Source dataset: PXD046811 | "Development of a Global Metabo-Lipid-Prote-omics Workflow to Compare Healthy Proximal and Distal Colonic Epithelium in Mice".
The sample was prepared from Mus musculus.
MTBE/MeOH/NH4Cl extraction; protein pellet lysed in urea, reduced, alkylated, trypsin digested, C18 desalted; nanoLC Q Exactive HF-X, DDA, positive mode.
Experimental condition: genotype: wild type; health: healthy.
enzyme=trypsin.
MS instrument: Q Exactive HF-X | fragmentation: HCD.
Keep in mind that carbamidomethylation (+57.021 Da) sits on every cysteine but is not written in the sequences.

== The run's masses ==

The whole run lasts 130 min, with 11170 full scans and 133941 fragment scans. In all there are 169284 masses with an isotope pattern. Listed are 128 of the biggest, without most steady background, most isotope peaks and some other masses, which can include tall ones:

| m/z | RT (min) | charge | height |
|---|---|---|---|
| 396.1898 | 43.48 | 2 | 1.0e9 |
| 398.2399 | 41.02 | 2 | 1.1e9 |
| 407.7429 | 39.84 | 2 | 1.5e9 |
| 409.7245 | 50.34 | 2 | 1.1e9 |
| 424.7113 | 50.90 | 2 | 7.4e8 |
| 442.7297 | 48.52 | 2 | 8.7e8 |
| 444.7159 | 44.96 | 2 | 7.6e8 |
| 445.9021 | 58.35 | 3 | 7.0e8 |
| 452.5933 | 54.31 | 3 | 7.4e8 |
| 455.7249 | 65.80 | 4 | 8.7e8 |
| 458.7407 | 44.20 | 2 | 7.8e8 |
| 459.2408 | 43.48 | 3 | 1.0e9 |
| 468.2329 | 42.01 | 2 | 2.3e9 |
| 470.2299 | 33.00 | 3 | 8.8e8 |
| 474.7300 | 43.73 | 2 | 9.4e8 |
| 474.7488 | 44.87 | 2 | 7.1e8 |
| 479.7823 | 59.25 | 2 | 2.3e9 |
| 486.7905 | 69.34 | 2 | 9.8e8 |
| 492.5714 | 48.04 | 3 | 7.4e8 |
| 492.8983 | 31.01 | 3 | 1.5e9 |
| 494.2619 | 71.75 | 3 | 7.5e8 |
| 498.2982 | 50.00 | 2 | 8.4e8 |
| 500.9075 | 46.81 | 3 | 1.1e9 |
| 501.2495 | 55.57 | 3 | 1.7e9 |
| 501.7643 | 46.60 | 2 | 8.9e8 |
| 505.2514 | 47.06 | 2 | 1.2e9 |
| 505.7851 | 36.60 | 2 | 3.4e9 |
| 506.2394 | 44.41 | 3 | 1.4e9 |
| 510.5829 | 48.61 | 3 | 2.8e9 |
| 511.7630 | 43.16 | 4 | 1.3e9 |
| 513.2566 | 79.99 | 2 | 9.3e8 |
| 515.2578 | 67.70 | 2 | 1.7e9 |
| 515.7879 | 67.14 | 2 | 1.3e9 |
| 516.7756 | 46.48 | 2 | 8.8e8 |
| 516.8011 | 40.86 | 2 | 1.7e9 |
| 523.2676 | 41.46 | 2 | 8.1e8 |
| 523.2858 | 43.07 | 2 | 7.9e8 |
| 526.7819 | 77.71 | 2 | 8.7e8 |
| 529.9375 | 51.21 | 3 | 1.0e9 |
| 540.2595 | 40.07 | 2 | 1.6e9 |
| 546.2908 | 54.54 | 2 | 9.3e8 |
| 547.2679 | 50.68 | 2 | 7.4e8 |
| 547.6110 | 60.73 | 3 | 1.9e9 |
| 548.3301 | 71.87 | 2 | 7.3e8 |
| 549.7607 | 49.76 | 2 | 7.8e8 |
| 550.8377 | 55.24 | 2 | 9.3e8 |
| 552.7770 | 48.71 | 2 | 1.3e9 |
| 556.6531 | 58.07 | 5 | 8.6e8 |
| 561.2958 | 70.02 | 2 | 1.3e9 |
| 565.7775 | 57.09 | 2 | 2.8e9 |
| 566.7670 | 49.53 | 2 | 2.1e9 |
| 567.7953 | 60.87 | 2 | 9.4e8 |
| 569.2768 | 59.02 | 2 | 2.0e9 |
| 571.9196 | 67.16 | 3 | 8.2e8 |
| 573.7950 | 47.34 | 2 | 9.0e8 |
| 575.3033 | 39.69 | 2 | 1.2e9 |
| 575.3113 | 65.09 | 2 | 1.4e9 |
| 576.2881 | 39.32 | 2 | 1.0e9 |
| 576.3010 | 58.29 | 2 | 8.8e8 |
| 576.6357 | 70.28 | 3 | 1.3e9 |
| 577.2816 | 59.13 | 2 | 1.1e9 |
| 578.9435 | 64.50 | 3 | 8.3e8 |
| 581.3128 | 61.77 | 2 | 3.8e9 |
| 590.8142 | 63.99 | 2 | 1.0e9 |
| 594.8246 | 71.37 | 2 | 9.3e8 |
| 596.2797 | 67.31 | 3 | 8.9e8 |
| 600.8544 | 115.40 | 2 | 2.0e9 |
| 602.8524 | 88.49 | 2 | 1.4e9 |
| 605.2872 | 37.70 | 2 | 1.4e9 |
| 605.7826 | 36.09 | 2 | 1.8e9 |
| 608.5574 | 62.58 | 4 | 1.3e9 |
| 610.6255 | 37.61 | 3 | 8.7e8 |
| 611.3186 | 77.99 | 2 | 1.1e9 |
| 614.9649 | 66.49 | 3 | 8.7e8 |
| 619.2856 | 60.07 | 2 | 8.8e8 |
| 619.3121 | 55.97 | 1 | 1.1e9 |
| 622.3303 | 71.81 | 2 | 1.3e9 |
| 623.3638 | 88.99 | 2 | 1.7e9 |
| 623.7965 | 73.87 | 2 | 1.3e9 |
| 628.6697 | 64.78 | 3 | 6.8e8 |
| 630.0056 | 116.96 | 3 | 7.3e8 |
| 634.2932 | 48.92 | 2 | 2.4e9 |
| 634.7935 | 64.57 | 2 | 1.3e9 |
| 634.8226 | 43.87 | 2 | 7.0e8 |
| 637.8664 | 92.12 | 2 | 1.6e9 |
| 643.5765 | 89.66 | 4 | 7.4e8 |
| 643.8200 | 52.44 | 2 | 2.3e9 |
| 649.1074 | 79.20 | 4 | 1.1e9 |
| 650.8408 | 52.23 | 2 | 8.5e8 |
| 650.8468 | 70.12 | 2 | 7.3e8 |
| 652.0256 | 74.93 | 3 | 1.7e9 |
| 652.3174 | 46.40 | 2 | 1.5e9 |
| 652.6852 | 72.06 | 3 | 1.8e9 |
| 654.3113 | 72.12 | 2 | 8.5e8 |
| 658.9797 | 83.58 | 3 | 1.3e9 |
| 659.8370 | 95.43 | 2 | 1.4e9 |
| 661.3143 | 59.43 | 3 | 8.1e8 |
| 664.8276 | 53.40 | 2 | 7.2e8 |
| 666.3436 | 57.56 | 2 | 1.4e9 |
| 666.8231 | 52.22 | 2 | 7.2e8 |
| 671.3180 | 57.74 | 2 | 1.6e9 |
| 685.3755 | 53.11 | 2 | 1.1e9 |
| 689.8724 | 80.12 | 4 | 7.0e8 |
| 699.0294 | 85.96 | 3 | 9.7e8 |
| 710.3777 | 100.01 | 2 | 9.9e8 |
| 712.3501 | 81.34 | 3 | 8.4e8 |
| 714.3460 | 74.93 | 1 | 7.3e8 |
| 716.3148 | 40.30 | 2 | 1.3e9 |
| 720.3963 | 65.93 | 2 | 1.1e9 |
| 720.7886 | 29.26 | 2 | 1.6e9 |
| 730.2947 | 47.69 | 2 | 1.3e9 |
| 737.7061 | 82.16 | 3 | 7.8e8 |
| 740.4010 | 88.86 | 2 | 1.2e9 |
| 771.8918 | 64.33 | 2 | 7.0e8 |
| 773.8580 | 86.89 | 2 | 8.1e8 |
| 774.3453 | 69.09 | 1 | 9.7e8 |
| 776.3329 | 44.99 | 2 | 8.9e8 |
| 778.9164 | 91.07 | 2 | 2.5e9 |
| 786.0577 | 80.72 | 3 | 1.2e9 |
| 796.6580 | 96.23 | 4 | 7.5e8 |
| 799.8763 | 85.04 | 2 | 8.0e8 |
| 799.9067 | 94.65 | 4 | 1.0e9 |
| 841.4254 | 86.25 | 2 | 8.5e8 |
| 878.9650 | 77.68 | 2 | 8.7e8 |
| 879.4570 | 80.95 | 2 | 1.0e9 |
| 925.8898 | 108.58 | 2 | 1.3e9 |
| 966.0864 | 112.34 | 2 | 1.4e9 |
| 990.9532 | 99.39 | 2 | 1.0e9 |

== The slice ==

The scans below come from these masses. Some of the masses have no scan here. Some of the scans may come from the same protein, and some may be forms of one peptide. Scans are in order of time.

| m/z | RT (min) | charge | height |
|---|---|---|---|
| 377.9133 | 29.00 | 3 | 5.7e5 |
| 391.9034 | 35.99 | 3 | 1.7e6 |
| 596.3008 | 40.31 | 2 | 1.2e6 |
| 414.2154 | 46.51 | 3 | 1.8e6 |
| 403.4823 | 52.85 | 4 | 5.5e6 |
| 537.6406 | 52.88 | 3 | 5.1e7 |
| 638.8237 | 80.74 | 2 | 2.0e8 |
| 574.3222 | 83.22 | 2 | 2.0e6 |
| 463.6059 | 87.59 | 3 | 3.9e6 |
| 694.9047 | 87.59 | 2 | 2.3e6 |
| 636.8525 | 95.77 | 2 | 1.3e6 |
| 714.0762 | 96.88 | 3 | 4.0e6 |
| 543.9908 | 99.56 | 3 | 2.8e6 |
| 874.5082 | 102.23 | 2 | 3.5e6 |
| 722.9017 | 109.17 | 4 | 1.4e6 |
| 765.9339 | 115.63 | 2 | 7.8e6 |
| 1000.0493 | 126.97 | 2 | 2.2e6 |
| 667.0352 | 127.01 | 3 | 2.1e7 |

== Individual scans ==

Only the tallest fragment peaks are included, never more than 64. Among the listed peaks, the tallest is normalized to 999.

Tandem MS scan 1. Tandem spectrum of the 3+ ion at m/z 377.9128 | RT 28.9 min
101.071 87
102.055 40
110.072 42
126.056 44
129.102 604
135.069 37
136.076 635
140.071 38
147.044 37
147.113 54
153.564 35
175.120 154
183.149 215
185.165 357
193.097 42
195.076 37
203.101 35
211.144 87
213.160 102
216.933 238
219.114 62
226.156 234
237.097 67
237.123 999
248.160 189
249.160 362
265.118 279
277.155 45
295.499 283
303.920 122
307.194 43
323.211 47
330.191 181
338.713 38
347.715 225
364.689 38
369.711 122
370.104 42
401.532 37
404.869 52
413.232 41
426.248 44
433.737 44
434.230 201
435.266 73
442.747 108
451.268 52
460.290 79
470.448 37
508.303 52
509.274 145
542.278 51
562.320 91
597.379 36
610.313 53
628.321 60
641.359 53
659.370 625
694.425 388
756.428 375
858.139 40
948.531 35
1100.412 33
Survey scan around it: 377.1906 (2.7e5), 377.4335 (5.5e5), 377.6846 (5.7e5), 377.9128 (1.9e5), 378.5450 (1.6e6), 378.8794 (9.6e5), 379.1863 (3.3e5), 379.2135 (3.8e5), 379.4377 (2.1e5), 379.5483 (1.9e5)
Matches:
1. IVPKPPQKPK	good
Fragment matches: y1-H2O (129.102), y6 (694.425), a2 (185.165), y2-H2O (226.156), y6++ (347.715), b2 (213.160), imm Q (101.071), b4-NH3++ (211.144), y8++ (460.290), y1 (147.113), y8+++ (307.194)

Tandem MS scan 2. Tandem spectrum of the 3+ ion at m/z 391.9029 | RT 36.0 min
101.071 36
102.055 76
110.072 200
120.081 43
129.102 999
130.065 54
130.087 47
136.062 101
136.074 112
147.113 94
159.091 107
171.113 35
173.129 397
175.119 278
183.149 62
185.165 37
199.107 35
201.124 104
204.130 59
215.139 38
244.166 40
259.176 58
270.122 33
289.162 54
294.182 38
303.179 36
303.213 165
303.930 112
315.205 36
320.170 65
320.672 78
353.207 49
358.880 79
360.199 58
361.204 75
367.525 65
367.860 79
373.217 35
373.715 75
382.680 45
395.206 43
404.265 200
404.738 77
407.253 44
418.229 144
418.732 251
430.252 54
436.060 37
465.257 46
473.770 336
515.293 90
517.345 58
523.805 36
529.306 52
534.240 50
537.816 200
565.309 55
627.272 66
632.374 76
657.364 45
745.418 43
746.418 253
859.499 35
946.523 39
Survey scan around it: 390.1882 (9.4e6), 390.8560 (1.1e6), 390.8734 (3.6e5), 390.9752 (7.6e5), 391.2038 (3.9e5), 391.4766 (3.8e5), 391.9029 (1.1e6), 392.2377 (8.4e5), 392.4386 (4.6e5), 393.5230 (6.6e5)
Matches:
1. VKSLNDITKR	firm
Fragment matches: y8++ (473.770), y1 (175.119), y6 (746.418), y9++ (537.816), y3 (404.265), y2 (303.213), y9+++ (358.880), b6-NH3++ (320.672), y5 (632.374), y6++ (373.715), y4 (517.345), y4++ (259.176), y7++ (430.252), y9-NH3++ (529.306), y8-NH3++ (465.257), b6 (657.364), y8 (946.523), b3 (315.205), y7 (859.499)

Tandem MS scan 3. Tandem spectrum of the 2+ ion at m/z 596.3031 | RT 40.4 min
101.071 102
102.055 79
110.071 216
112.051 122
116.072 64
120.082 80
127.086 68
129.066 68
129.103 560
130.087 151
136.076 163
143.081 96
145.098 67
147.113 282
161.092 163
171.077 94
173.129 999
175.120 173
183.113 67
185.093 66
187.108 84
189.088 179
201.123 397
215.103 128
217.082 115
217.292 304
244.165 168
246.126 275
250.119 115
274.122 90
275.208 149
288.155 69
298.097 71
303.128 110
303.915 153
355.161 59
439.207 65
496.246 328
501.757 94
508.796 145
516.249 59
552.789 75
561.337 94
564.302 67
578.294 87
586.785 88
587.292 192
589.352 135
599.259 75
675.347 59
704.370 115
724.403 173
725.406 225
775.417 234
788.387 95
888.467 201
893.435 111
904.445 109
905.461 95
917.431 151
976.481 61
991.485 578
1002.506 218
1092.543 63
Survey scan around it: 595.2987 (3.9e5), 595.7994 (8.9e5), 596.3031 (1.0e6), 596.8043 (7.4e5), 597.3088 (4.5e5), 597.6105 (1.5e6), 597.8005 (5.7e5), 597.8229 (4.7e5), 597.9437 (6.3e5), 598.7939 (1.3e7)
Matches:
1. SLSEADWQKK	firm
Fragment matches: a2 (173.129), y8 (991.485), y1-H2O (129.103), b2 (201.123), y8++ (496.246), y1 (147.113), y6 (775.417), prec-H2O++ (587.292), y1-NH3 (130.087), y2 (275.208), y4 (589.352), y5 (704.370), y7 (904.445), imm Q (101.071), imm E (102.055), y9++ (552.789), b3 (288.155), b2-H2O (183.113)

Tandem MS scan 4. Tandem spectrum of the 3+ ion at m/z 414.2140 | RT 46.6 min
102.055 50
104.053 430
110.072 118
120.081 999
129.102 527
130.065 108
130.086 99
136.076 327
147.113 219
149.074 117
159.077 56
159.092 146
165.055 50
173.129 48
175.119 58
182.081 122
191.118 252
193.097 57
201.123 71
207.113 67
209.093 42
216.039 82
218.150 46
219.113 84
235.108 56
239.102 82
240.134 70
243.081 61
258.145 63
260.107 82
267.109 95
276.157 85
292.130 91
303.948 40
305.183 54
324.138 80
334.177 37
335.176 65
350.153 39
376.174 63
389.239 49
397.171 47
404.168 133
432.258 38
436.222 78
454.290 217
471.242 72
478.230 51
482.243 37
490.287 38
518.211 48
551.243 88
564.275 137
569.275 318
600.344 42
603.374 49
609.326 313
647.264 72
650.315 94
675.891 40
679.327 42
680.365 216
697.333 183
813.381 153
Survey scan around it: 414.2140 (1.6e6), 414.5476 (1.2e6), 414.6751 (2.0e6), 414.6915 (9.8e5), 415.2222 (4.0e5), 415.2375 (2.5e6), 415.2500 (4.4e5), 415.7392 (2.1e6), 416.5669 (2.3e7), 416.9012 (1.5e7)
Matches:
1. IGEKYVDMSAK	firm
Fragment matches: y1-H2O (129.102), imm M (104.053), imm Y (136.076), y1 (147.113), y7 (813.381), y10++ (564.275), y1-NH3 (130.086), y6 (650.315), y4 (436.222), y8++ (471.242), y2-NH3 (201.123), y3 (305.183), internal GEKY (478.230), imm E (102.055), y2 (218.150)
Another precursor seems to contribute: MQSFGMK (2+, m/z 414.69): b2 (260.107), y3 (335.176), y4 (482.243), y5 (569.275), y6 (697.333)

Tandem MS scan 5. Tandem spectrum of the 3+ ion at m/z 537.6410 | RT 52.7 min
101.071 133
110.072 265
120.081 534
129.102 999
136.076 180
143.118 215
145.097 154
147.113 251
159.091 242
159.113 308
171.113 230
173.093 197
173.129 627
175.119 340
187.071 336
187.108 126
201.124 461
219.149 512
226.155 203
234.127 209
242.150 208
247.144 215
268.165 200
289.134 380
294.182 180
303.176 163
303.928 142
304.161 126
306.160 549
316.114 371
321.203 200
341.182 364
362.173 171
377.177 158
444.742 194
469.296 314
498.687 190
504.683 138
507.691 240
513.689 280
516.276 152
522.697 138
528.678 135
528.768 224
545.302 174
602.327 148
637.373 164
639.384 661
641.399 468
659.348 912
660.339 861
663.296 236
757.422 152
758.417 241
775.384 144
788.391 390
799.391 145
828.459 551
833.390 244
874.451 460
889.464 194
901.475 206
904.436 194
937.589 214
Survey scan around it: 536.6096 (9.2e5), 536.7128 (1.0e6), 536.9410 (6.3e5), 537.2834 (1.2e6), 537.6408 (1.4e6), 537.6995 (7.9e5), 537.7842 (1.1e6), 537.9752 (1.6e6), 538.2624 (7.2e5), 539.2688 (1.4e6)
Matches:
1. WFPKDPAKPVVAQK	good
Fragment matches: y1-H2O (129.102), y12++ (639.384), a2 (306.160), imm F (120.081), y6 (641.399), y9++ (469.296), y1 (147.113), imm W (159.091), y9 (937.589), y6++ (321.203), imm Q (101.071)

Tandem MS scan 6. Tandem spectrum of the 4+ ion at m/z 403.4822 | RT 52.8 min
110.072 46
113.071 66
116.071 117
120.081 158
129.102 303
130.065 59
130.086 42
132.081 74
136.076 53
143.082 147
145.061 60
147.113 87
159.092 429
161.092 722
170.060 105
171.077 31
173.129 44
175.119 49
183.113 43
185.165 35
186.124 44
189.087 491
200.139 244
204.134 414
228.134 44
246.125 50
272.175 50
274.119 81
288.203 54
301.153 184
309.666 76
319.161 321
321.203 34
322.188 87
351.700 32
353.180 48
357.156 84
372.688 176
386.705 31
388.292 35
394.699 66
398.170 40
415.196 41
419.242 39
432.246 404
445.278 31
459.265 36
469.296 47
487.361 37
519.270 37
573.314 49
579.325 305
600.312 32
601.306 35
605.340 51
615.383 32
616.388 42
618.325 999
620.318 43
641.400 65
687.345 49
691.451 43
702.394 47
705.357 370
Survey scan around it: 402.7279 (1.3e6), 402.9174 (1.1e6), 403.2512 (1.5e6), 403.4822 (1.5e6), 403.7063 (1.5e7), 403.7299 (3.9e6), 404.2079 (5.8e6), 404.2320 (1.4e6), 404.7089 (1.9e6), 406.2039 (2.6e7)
Same neutral mass as scan 5, in a different charge state and at about the same time. Recurring here: scan 5's y1, y6, y6++ and y9++.
Matches:
1. WFPKDPAKPVVAQK	good
Fragment matches: imm W (159.092), y1-H2O (129.102), imm F (120.081), y1 (147.113), y6 (641.400), y9++ (469.296), y1-NH3 (130.086), y6++ (321.203), y4 (445.278)
Another precursor seems to contribute: TSWLDGK (2+, m/z 403.71): b2 (189.087), y2 (204.134), y3 (319.161), y4 (432.246), y5 (618.325), y6 (705.357)

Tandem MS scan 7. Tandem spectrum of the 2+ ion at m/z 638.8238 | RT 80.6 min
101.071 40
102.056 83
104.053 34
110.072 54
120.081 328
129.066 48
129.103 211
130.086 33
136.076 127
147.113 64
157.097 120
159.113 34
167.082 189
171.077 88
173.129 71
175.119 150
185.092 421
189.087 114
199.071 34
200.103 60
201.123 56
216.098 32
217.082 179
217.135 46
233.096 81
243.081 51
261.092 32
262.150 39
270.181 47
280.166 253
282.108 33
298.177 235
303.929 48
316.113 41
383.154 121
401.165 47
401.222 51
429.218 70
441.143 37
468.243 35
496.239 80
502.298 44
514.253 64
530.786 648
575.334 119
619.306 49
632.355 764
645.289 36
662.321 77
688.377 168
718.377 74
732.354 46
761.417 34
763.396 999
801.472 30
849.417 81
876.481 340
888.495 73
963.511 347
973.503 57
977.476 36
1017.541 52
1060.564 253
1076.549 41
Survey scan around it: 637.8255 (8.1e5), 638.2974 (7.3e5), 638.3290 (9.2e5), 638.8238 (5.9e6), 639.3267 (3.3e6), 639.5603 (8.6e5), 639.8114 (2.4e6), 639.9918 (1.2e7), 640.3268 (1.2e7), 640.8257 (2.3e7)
Matches:
1. TDPSIMGGMIVR	firm
Fragment matches: y7 (763.396), y6 (632.355), y10++ (530.786), internal PS (185.092), y9 (963.511), y8 (876.481), internal PSI-H2O (280.166), y10 (1060.564), internal PSI (298.177), internal PS-H2O (167.082), b2 (217.082), y1 (175.119), b4-H2O (383.154), internal PS-CO (157.097), y5 (575.334), a2 (189.087), b5-H2O (496.239), internal SI-CO (173.129), internal PSIM (429.218), b5 (514.253), internal SI (201.123), internal GMIV (401.222), b4 (401.165), b6 (645.289), b2-H2O (199.071), imm M (104.053)

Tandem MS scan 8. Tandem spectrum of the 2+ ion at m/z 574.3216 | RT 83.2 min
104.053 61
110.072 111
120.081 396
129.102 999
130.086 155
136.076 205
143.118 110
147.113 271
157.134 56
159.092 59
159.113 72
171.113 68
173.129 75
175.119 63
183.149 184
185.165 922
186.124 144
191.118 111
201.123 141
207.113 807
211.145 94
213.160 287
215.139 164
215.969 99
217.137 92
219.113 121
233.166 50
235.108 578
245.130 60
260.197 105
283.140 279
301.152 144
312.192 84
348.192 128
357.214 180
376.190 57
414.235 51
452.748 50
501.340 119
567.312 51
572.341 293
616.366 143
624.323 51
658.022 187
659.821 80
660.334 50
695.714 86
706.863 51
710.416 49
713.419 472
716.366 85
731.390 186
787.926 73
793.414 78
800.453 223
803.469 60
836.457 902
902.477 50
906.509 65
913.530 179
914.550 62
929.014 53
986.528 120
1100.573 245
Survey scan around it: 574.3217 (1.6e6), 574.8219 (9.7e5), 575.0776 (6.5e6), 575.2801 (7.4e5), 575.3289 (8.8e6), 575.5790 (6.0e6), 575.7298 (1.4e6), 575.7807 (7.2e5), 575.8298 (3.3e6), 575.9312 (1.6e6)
Matches:
1. SFLSPN(deam)QILK	firm
Fragment matches: y1-H2O (129.102), a2 (207.113), b2 (235.108), y6 (713.419), imm F (120.081), y1 (147.113), y7 (800.453), y6++ (357.214), y8 (913.530), y1-NH3 (130.086), y5 (616.366), b3 (348.192), y4 (501.340), y2 (260.197), internal PN(deam)QIL (567.312)

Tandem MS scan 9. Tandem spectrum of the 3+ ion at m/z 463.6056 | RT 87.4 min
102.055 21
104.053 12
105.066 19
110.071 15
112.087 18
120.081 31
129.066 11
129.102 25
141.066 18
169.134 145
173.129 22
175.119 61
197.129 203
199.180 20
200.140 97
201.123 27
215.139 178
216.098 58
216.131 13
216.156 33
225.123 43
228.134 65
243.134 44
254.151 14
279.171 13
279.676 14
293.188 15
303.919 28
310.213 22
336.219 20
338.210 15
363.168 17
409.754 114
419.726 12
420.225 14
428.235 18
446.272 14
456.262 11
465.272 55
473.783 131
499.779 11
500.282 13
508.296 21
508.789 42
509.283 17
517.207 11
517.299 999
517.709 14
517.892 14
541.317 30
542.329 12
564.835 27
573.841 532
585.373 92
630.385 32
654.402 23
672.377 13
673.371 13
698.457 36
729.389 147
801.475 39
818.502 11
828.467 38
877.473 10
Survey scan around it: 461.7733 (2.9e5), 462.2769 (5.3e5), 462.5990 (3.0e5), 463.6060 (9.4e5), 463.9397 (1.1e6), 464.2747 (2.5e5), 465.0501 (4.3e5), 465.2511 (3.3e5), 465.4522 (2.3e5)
Matches:
1. ELISQFLLNRR	firm
Fragment matches: y8++ (517.299), y9++ (573.841), a2 (215.139), y7++ (473.783), y6++ (409.754), internal LN-CO (200.140), internal LN (228.134), y1 (175.119), internal SQ (216.098), y7-NH3++ (465.272), b2 (243.134), b2-H2O (225.123), y8-NH3++ (508.789), y6-NH3 (801.475), y10++ (630.385), imm F (120.081), y4-NH3 (541.317), y9-H2O++ (564.835), internal IS (201.123), y5-NH3 (654.402), internal IS-CO (173.129), y8-H2O++ (508.296), a1 (102.055), y5++ (336.219), imm R-NH3 (112.087), y3-NH3 (428.235), internal SQF (363.168), b3-H2O (338.210), y4++ (279.676), y6 (818.502)

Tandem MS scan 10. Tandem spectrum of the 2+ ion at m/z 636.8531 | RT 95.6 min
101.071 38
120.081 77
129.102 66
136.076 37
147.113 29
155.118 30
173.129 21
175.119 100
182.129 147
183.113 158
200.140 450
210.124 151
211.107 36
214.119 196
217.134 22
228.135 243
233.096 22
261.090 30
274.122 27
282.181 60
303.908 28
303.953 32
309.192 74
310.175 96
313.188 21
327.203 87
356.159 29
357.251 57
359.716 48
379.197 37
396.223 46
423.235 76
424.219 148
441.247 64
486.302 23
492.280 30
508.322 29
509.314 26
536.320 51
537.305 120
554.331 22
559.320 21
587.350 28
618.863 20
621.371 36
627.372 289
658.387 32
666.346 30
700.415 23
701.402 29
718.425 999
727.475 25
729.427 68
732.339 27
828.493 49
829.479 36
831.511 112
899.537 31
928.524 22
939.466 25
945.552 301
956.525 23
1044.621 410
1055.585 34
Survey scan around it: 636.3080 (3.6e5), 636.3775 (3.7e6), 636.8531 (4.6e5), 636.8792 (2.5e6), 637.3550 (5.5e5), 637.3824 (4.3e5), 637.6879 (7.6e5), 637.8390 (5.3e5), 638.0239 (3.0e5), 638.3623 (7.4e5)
Matches:
1. EMLAVAVLAAER	good
Fragment matches: y1 (175.119), y7 (729.427), y8 (828.493), y6 (658.387), y9 (899.537), b2 (261.090), a2 (233.096), y5 (559.320)
Another precursor seems to contribute: QVVNIPSFIVR (2+, m/z 636.38): b2 (228.135), b3 (327.203), b4 (441.247), b5 (554.331), y5 (621.371), y6 (718.425), y7 (831.511), y8 (945.552), y9 (1044.621)

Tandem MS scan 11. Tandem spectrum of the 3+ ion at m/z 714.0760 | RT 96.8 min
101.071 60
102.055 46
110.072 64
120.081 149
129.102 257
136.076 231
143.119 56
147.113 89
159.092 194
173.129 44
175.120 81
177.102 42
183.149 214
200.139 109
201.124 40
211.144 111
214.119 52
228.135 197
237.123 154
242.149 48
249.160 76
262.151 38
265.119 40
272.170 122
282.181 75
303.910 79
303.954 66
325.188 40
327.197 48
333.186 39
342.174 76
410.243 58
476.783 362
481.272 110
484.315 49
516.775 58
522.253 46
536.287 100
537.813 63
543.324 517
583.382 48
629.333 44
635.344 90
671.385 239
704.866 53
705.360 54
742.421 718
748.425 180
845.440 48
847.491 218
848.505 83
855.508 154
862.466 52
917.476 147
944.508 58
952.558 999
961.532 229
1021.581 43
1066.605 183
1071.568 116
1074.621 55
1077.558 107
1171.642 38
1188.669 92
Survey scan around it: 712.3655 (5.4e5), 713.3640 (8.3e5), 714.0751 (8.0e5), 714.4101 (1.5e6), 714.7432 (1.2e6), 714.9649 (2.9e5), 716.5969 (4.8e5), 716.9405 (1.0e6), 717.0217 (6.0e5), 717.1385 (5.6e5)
Matches:
1. TYKELLVNLNPIAQPLASR	firm
Fragment matches: y9 (952.558), y7 (742.421), y5 (543.324), y9++ (476.783), y6 (671.385), imm Y (136.076), b8 (961.532), b7 (847.491), internal PI-CO (183.149), internal NL (228.135), y10 (1066.605), b6 (748.425), a2 (237.123), y8 (855.508), y5++ (272.170), internal PI (211.144), b8++ (481.272), internal NL-CO (200.139), b10 (1188.669), b5 (635.344), y1 (175.120), internal PIA (282.181), b9++ (537.813), imm Q (101.071), b8-NH3 (944.508), internal PIAQ (410.243), b9 (1074.621), internal VN (214.119), internal KELL (484.315), b4 (522.253), imm E (102.055), b2 (265.119), internal LNP (325.188), y3 (333.186), y2 (262.151), b10-NH3 (1171.642)

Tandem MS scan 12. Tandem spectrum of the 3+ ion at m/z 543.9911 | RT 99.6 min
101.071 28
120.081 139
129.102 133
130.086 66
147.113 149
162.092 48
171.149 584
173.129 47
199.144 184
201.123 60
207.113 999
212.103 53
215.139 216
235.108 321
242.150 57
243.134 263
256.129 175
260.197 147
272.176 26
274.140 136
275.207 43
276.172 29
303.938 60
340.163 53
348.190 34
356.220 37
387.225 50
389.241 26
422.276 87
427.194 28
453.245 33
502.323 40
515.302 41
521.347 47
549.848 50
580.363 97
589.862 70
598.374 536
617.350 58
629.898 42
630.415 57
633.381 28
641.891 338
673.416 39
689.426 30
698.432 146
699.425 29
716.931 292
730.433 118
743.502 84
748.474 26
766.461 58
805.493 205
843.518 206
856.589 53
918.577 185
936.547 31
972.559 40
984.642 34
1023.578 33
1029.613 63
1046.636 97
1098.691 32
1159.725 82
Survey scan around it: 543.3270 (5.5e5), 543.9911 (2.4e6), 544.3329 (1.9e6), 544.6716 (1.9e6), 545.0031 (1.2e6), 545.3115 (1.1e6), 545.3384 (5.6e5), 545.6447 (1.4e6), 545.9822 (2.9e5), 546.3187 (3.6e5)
Against scan 8, this peptide measures about 482.32 Da heavier. The peaks in common include scan 8's b2, b3, y1 and y2. Moved by the same mass, divided by the ion's charge: scan 8's y5 to 1098.691 (y9 here), y6++ to 598.374 (y10++ here).
Matches:
1. SFLSPNQILKLEIK	firm
Fragment matches: a2 (207.113), y10++ (598.374), y11++ (641.891), b2 (235.108), internal LE (243.134), internal LE-CO (215.139), y1 (147.113), y2 (260.197), y12++ (698.432), imm F (120.081), y1-H2O (129.102), y6 (743.502), y10-NH3++ (589.862), y1-NH3 (130.086), internal LS (201.123), y5 (630.415), internal QI (242.150), internal PNQ (340.163), y7 (856.589), internal PN (212.103), y9++ (549.848), internal LS-CO (173.129), y4 (502.323), internal LEI (356.220), b3 (348.190), y8 (984.642), internal PNQI (453.245), y9 (1098.691), y12-H2O++ (689.426), y11-NH3++ (633.381), internal SPNQ (427.194), imm Q (101.071), y3 (389.241)
Another precursor seems to contribute: VVSSVLQLGNIVFKK (3+, m/z 544.34): b2 (199.144), y2 (275.207), y3 (422.276), y4 (521.347), y6 (748.474), y7 (805.493), y8 (918.577), y9 (1046.636), y10 (1159.725)

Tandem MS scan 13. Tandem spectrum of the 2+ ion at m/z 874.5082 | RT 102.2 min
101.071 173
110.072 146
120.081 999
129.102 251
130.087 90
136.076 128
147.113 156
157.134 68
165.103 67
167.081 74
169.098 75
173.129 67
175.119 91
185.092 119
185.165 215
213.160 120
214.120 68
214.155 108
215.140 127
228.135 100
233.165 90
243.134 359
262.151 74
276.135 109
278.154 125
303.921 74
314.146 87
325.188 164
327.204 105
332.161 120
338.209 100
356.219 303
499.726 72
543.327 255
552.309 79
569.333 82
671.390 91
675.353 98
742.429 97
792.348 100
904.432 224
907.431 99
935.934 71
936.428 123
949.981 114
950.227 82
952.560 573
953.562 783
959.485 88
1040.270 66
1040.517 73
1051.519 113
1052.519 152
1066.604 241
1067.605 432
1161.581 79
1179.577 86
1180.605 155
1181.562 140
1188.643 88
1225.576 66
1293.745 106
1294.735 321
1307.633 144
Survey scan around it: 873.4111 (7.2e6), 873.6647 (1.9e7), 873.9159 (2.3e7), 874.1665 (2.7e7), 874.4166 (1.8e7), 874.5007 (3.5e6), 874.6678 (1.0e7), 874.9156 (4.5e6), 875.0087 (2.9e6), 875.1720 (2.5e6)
Against scan 11, this peptide measures about 392.20 Da lighter. The peaks in common include that scan's y1, y2, y5, y6, y7, y9 and y10. Moved by the same mass: that scan's b5 to 243.134 (b2 here), b6 to 356.219 (b3 here), b8 to 569.333 (b5 here).
Matches:
1. ELLVNLNPIAQPLASR	firm
Fragment matches: y9 (952.560), b2 (243.134), b3 (356.219), y5 (543.327), y10 (1066.604), imm Q (101.071), internal LNP (325.188), a2 (215.140), y12 (1293.745), internal LVN (327.204), b3-H2O (338.209), y7 (742.429), y6 (671.390), y1 (175.119), b5 (569.333), b5-NH3 (552.309), y2 (262.151)

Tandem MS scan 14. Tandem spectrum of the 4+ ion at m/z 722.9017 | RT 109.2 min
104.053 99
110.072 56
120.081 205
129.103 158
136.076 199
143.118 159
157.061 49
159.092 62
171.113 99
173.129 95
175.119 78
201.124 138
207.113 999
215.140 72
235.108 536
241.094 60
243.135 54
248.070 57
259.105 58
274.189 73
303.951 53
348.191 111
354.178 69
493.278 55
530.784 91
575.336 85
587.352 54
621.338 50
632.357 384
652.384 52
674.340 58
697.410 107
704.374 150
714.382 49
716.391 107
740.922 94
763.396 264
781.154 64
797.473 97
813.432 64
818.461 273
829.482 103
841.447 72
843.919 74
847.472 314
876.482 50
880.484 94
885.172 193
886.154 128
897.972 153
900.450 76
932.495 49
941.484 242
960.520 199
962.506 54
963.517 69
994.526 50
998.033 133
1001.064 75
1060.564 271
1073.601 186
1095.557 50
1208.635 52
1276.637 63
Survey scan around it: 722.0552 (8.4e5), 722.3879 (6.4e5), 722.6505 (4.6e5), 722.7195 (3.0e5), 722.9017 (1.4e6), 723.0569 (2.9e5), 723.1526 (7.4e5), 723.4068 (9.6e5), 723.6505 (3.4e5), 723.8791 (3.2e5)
Matches:
1. SFLSPNQILKLEIKTDPSIMGGMIVR as its M+1 isotope	good
Fragment matches: a2 (207.113), b2 (235.108), y6 (632.357), y23+++ (847.472), y22+++ (818.461), y10 (1060.564), y7 (763.396), imm F (120.081), y24+++ (885.172), internal LS (201.124), b18-NH3++ (998.033), b3 (348.191), imm M (104.053), b14-H2O++ (797.473), internal LS-CO (173.129), y16++ (880.484), y10++ (530.784), y5 (575.336), y1 (175.119), y18++ (1001.064), y2 (274.189), internal LE-CO (215.140), y9 (963.517), y12 (1276.637), internal LE (243.135), y8 (876.482)

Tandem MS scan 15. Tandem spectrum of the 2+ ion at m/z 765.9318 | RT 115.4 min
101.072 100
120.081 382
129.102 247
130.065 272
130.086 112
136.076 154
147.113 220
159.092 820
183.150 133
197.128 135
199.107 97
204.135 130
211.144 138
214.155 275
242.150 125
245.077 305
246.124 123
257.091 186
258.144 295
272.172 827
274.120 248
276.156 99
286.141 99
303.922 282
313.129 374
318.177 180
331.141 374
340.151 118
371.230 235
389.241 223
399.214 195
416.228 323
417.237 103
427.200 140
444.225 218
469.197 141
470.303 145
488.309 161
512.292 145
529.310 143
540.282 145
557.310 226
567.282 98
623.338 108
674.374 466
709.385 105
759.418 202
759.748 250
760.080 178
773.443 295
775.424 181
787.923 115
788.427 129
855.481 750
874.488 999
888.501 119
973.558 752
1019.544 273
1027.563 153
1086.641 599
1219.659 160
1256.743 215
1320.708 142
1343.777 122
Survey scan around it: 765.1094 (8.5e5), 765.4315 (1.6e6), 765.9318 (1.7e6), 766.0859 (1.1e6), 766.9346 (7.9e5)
Matches:
1. WSGLLVTVGEVLEK as its M+1 isotope	good
Fragment matches: y8 (874.488), imm W (159.092), y9 (973.558), y10 (1086.641), y6 (674.374), b3-H2O (313.129), b3 (331.141), a4 (416.228), y2-H2O (258.144), y7 (773.443), b2 (274.120), y1-H2O (129.102), y3-H2O (371.230), b5 (557.310), y3 (389.241), y1 (147.113), b4 (444.225), y12 (1256.743), y4 (488.309), y4-H2O (470.303), a5 (529.310), a2 (246.124), y13 (1343.777), y1-NH3 (130.086), y2 (276.156), internal VGE (286.141)

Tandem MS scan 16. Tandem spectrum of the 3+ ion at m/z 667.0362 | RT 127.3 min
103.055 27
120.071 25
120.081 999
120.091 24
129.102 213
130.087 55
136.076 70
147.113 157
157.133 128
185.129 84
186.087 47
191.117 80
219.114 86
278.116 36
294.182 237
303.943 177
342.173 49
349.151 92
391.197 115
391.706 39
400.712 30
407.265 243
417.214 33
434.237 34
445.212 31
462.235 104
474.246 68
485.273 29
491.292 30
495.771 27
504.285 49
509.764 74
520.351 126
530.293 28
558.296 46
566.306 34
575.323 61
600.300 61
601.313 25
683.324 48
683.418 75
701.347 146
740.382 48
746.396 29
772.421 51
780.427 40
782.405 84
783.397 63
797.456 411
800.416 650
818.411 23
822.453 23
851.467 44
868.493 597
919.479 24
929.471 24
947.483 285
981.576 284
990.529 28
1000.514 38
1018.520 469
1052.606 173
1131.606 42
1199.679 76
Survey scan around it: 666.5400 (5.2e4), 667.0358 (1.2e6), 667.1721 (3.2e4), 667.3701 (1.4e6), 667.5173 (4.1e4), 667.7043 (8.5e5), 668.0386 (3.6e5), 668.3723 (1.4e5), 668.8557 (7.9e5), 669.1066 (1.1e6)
Matches:
1. KLDQDTVFALANYILFK	firm
Fragment matches: imm F (120.081), b7 (800.416), y7 (868.493), b9 (1018.520), y6 (797.456), b8 (947.483), y8 (981.576), y3 (407.265), y2 (294.182), y1-H2O (129.102), y9 (1052.606), y1 (147.113), b6 (701.347), internal AL-CO (157.133), y4 (520.351), internal NYI (391.197), internal LANY (462.235), internal ANY (349.151), internal FA (219.114), internal AL (185.129), b7-H2O (782.405), internal FA-CO (191.117), y10 (1199.679), y5 (683.418), b9++ (509.764), imm Y (136.076), b8++ (474.246), b5 (600.300), y1-NH3 (130.087), a7 (772.421), internal NYIL (504.285), b6-H2O++ (342.173), b13++ (740.382), internal AN (186.087), y7-NH3 (851.467), b10 (1131.606), y6-NH3 (780.427), b7-H2O++ (391.706), b9-H2O (1000.514), internal NY (278.116), b10++ (566.306), y8++ (491.292), b7++ (400.712), b4 (485.273), a9 (990.529), b8-H2O (929.471)

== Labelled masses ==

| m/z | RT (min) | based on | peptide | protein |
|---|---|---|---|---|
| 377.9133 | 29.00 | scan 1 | IVPKPPQKPK | Abi3bp |
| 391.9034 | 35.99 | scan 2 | VKSLNDITKR | Atp5po |
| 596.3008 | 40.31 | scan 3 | SLSEADWQKK | Msrb2 |
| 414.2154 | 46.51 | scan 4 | IGEKYVDMSAK | Atp5po |
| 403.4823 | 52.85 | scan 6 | WFPKDPAKPVVAQK | Cisd3 |
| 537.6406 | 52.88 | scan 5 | WFPKDPAKPVVAQK | Cisd3 |
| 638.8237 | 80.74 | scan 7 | TDPSIMGGMIVR | Atp5po |
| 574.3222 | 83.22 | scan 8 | SFLSPN(deam)QILK | Atp5po |
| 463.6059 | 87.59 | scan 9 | ELISQFLLNRR | Serpina1d |
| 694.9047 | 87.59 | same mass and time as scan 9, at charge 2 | ELISQFLLNRR | Serpina1d |
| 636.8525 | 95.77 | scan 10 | EMLAVAVLAAER | Bpnt2 |
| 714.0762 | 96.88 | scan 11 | TYKELLVNLNPIAQPLASR | Nhp2 |
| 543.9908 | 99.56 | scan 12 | SFLSPNQILKLEIK | Atp5po |
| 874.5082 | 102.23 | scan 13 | ELLVNLNPIAQPLASR | Nhp2 |
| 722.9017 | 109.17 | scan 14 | SFLSPNQILKLEIKTDPSIMGGMIVR as its M+1 isotope | Atp5po |
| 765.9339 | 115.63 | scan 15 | WSGLLVTVGEVLEK as its M+1 isotope | Prrc1 |
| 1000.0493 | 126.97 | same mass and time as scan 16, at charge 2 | KLDQDTVFALANYILFK | Serpina1d (or a close relative) |
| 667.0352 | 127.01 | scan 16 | KLDQDTVFALANYILFK | Serpina1d (or a close relative) |

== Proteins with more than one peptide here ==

- Scans 2, 4, 7, 8, 12 and 14: 6 peptides of ATP synthase peripheral stalk subunit OSCP, mitochondrial (Atp5po, Q9DB20). These scans cover residues 89-98 and 163-199 of its 213 residues.
- Scans 9 and 16: 2 peptides of Alpha-1-antitrypsin 1-4 (Serpina1d, Q00897). These scans cover residues 193-209 and 288-298 of its 413 residues. 1 of the peptides could also come from a close relative.
- Scans 11 and 13: 2 peptides of H/ACA ribonucleoprotein complex subunit 2 (Nhp2, Q9CRB2). These scans cover residues 23-41 of its 153 residues.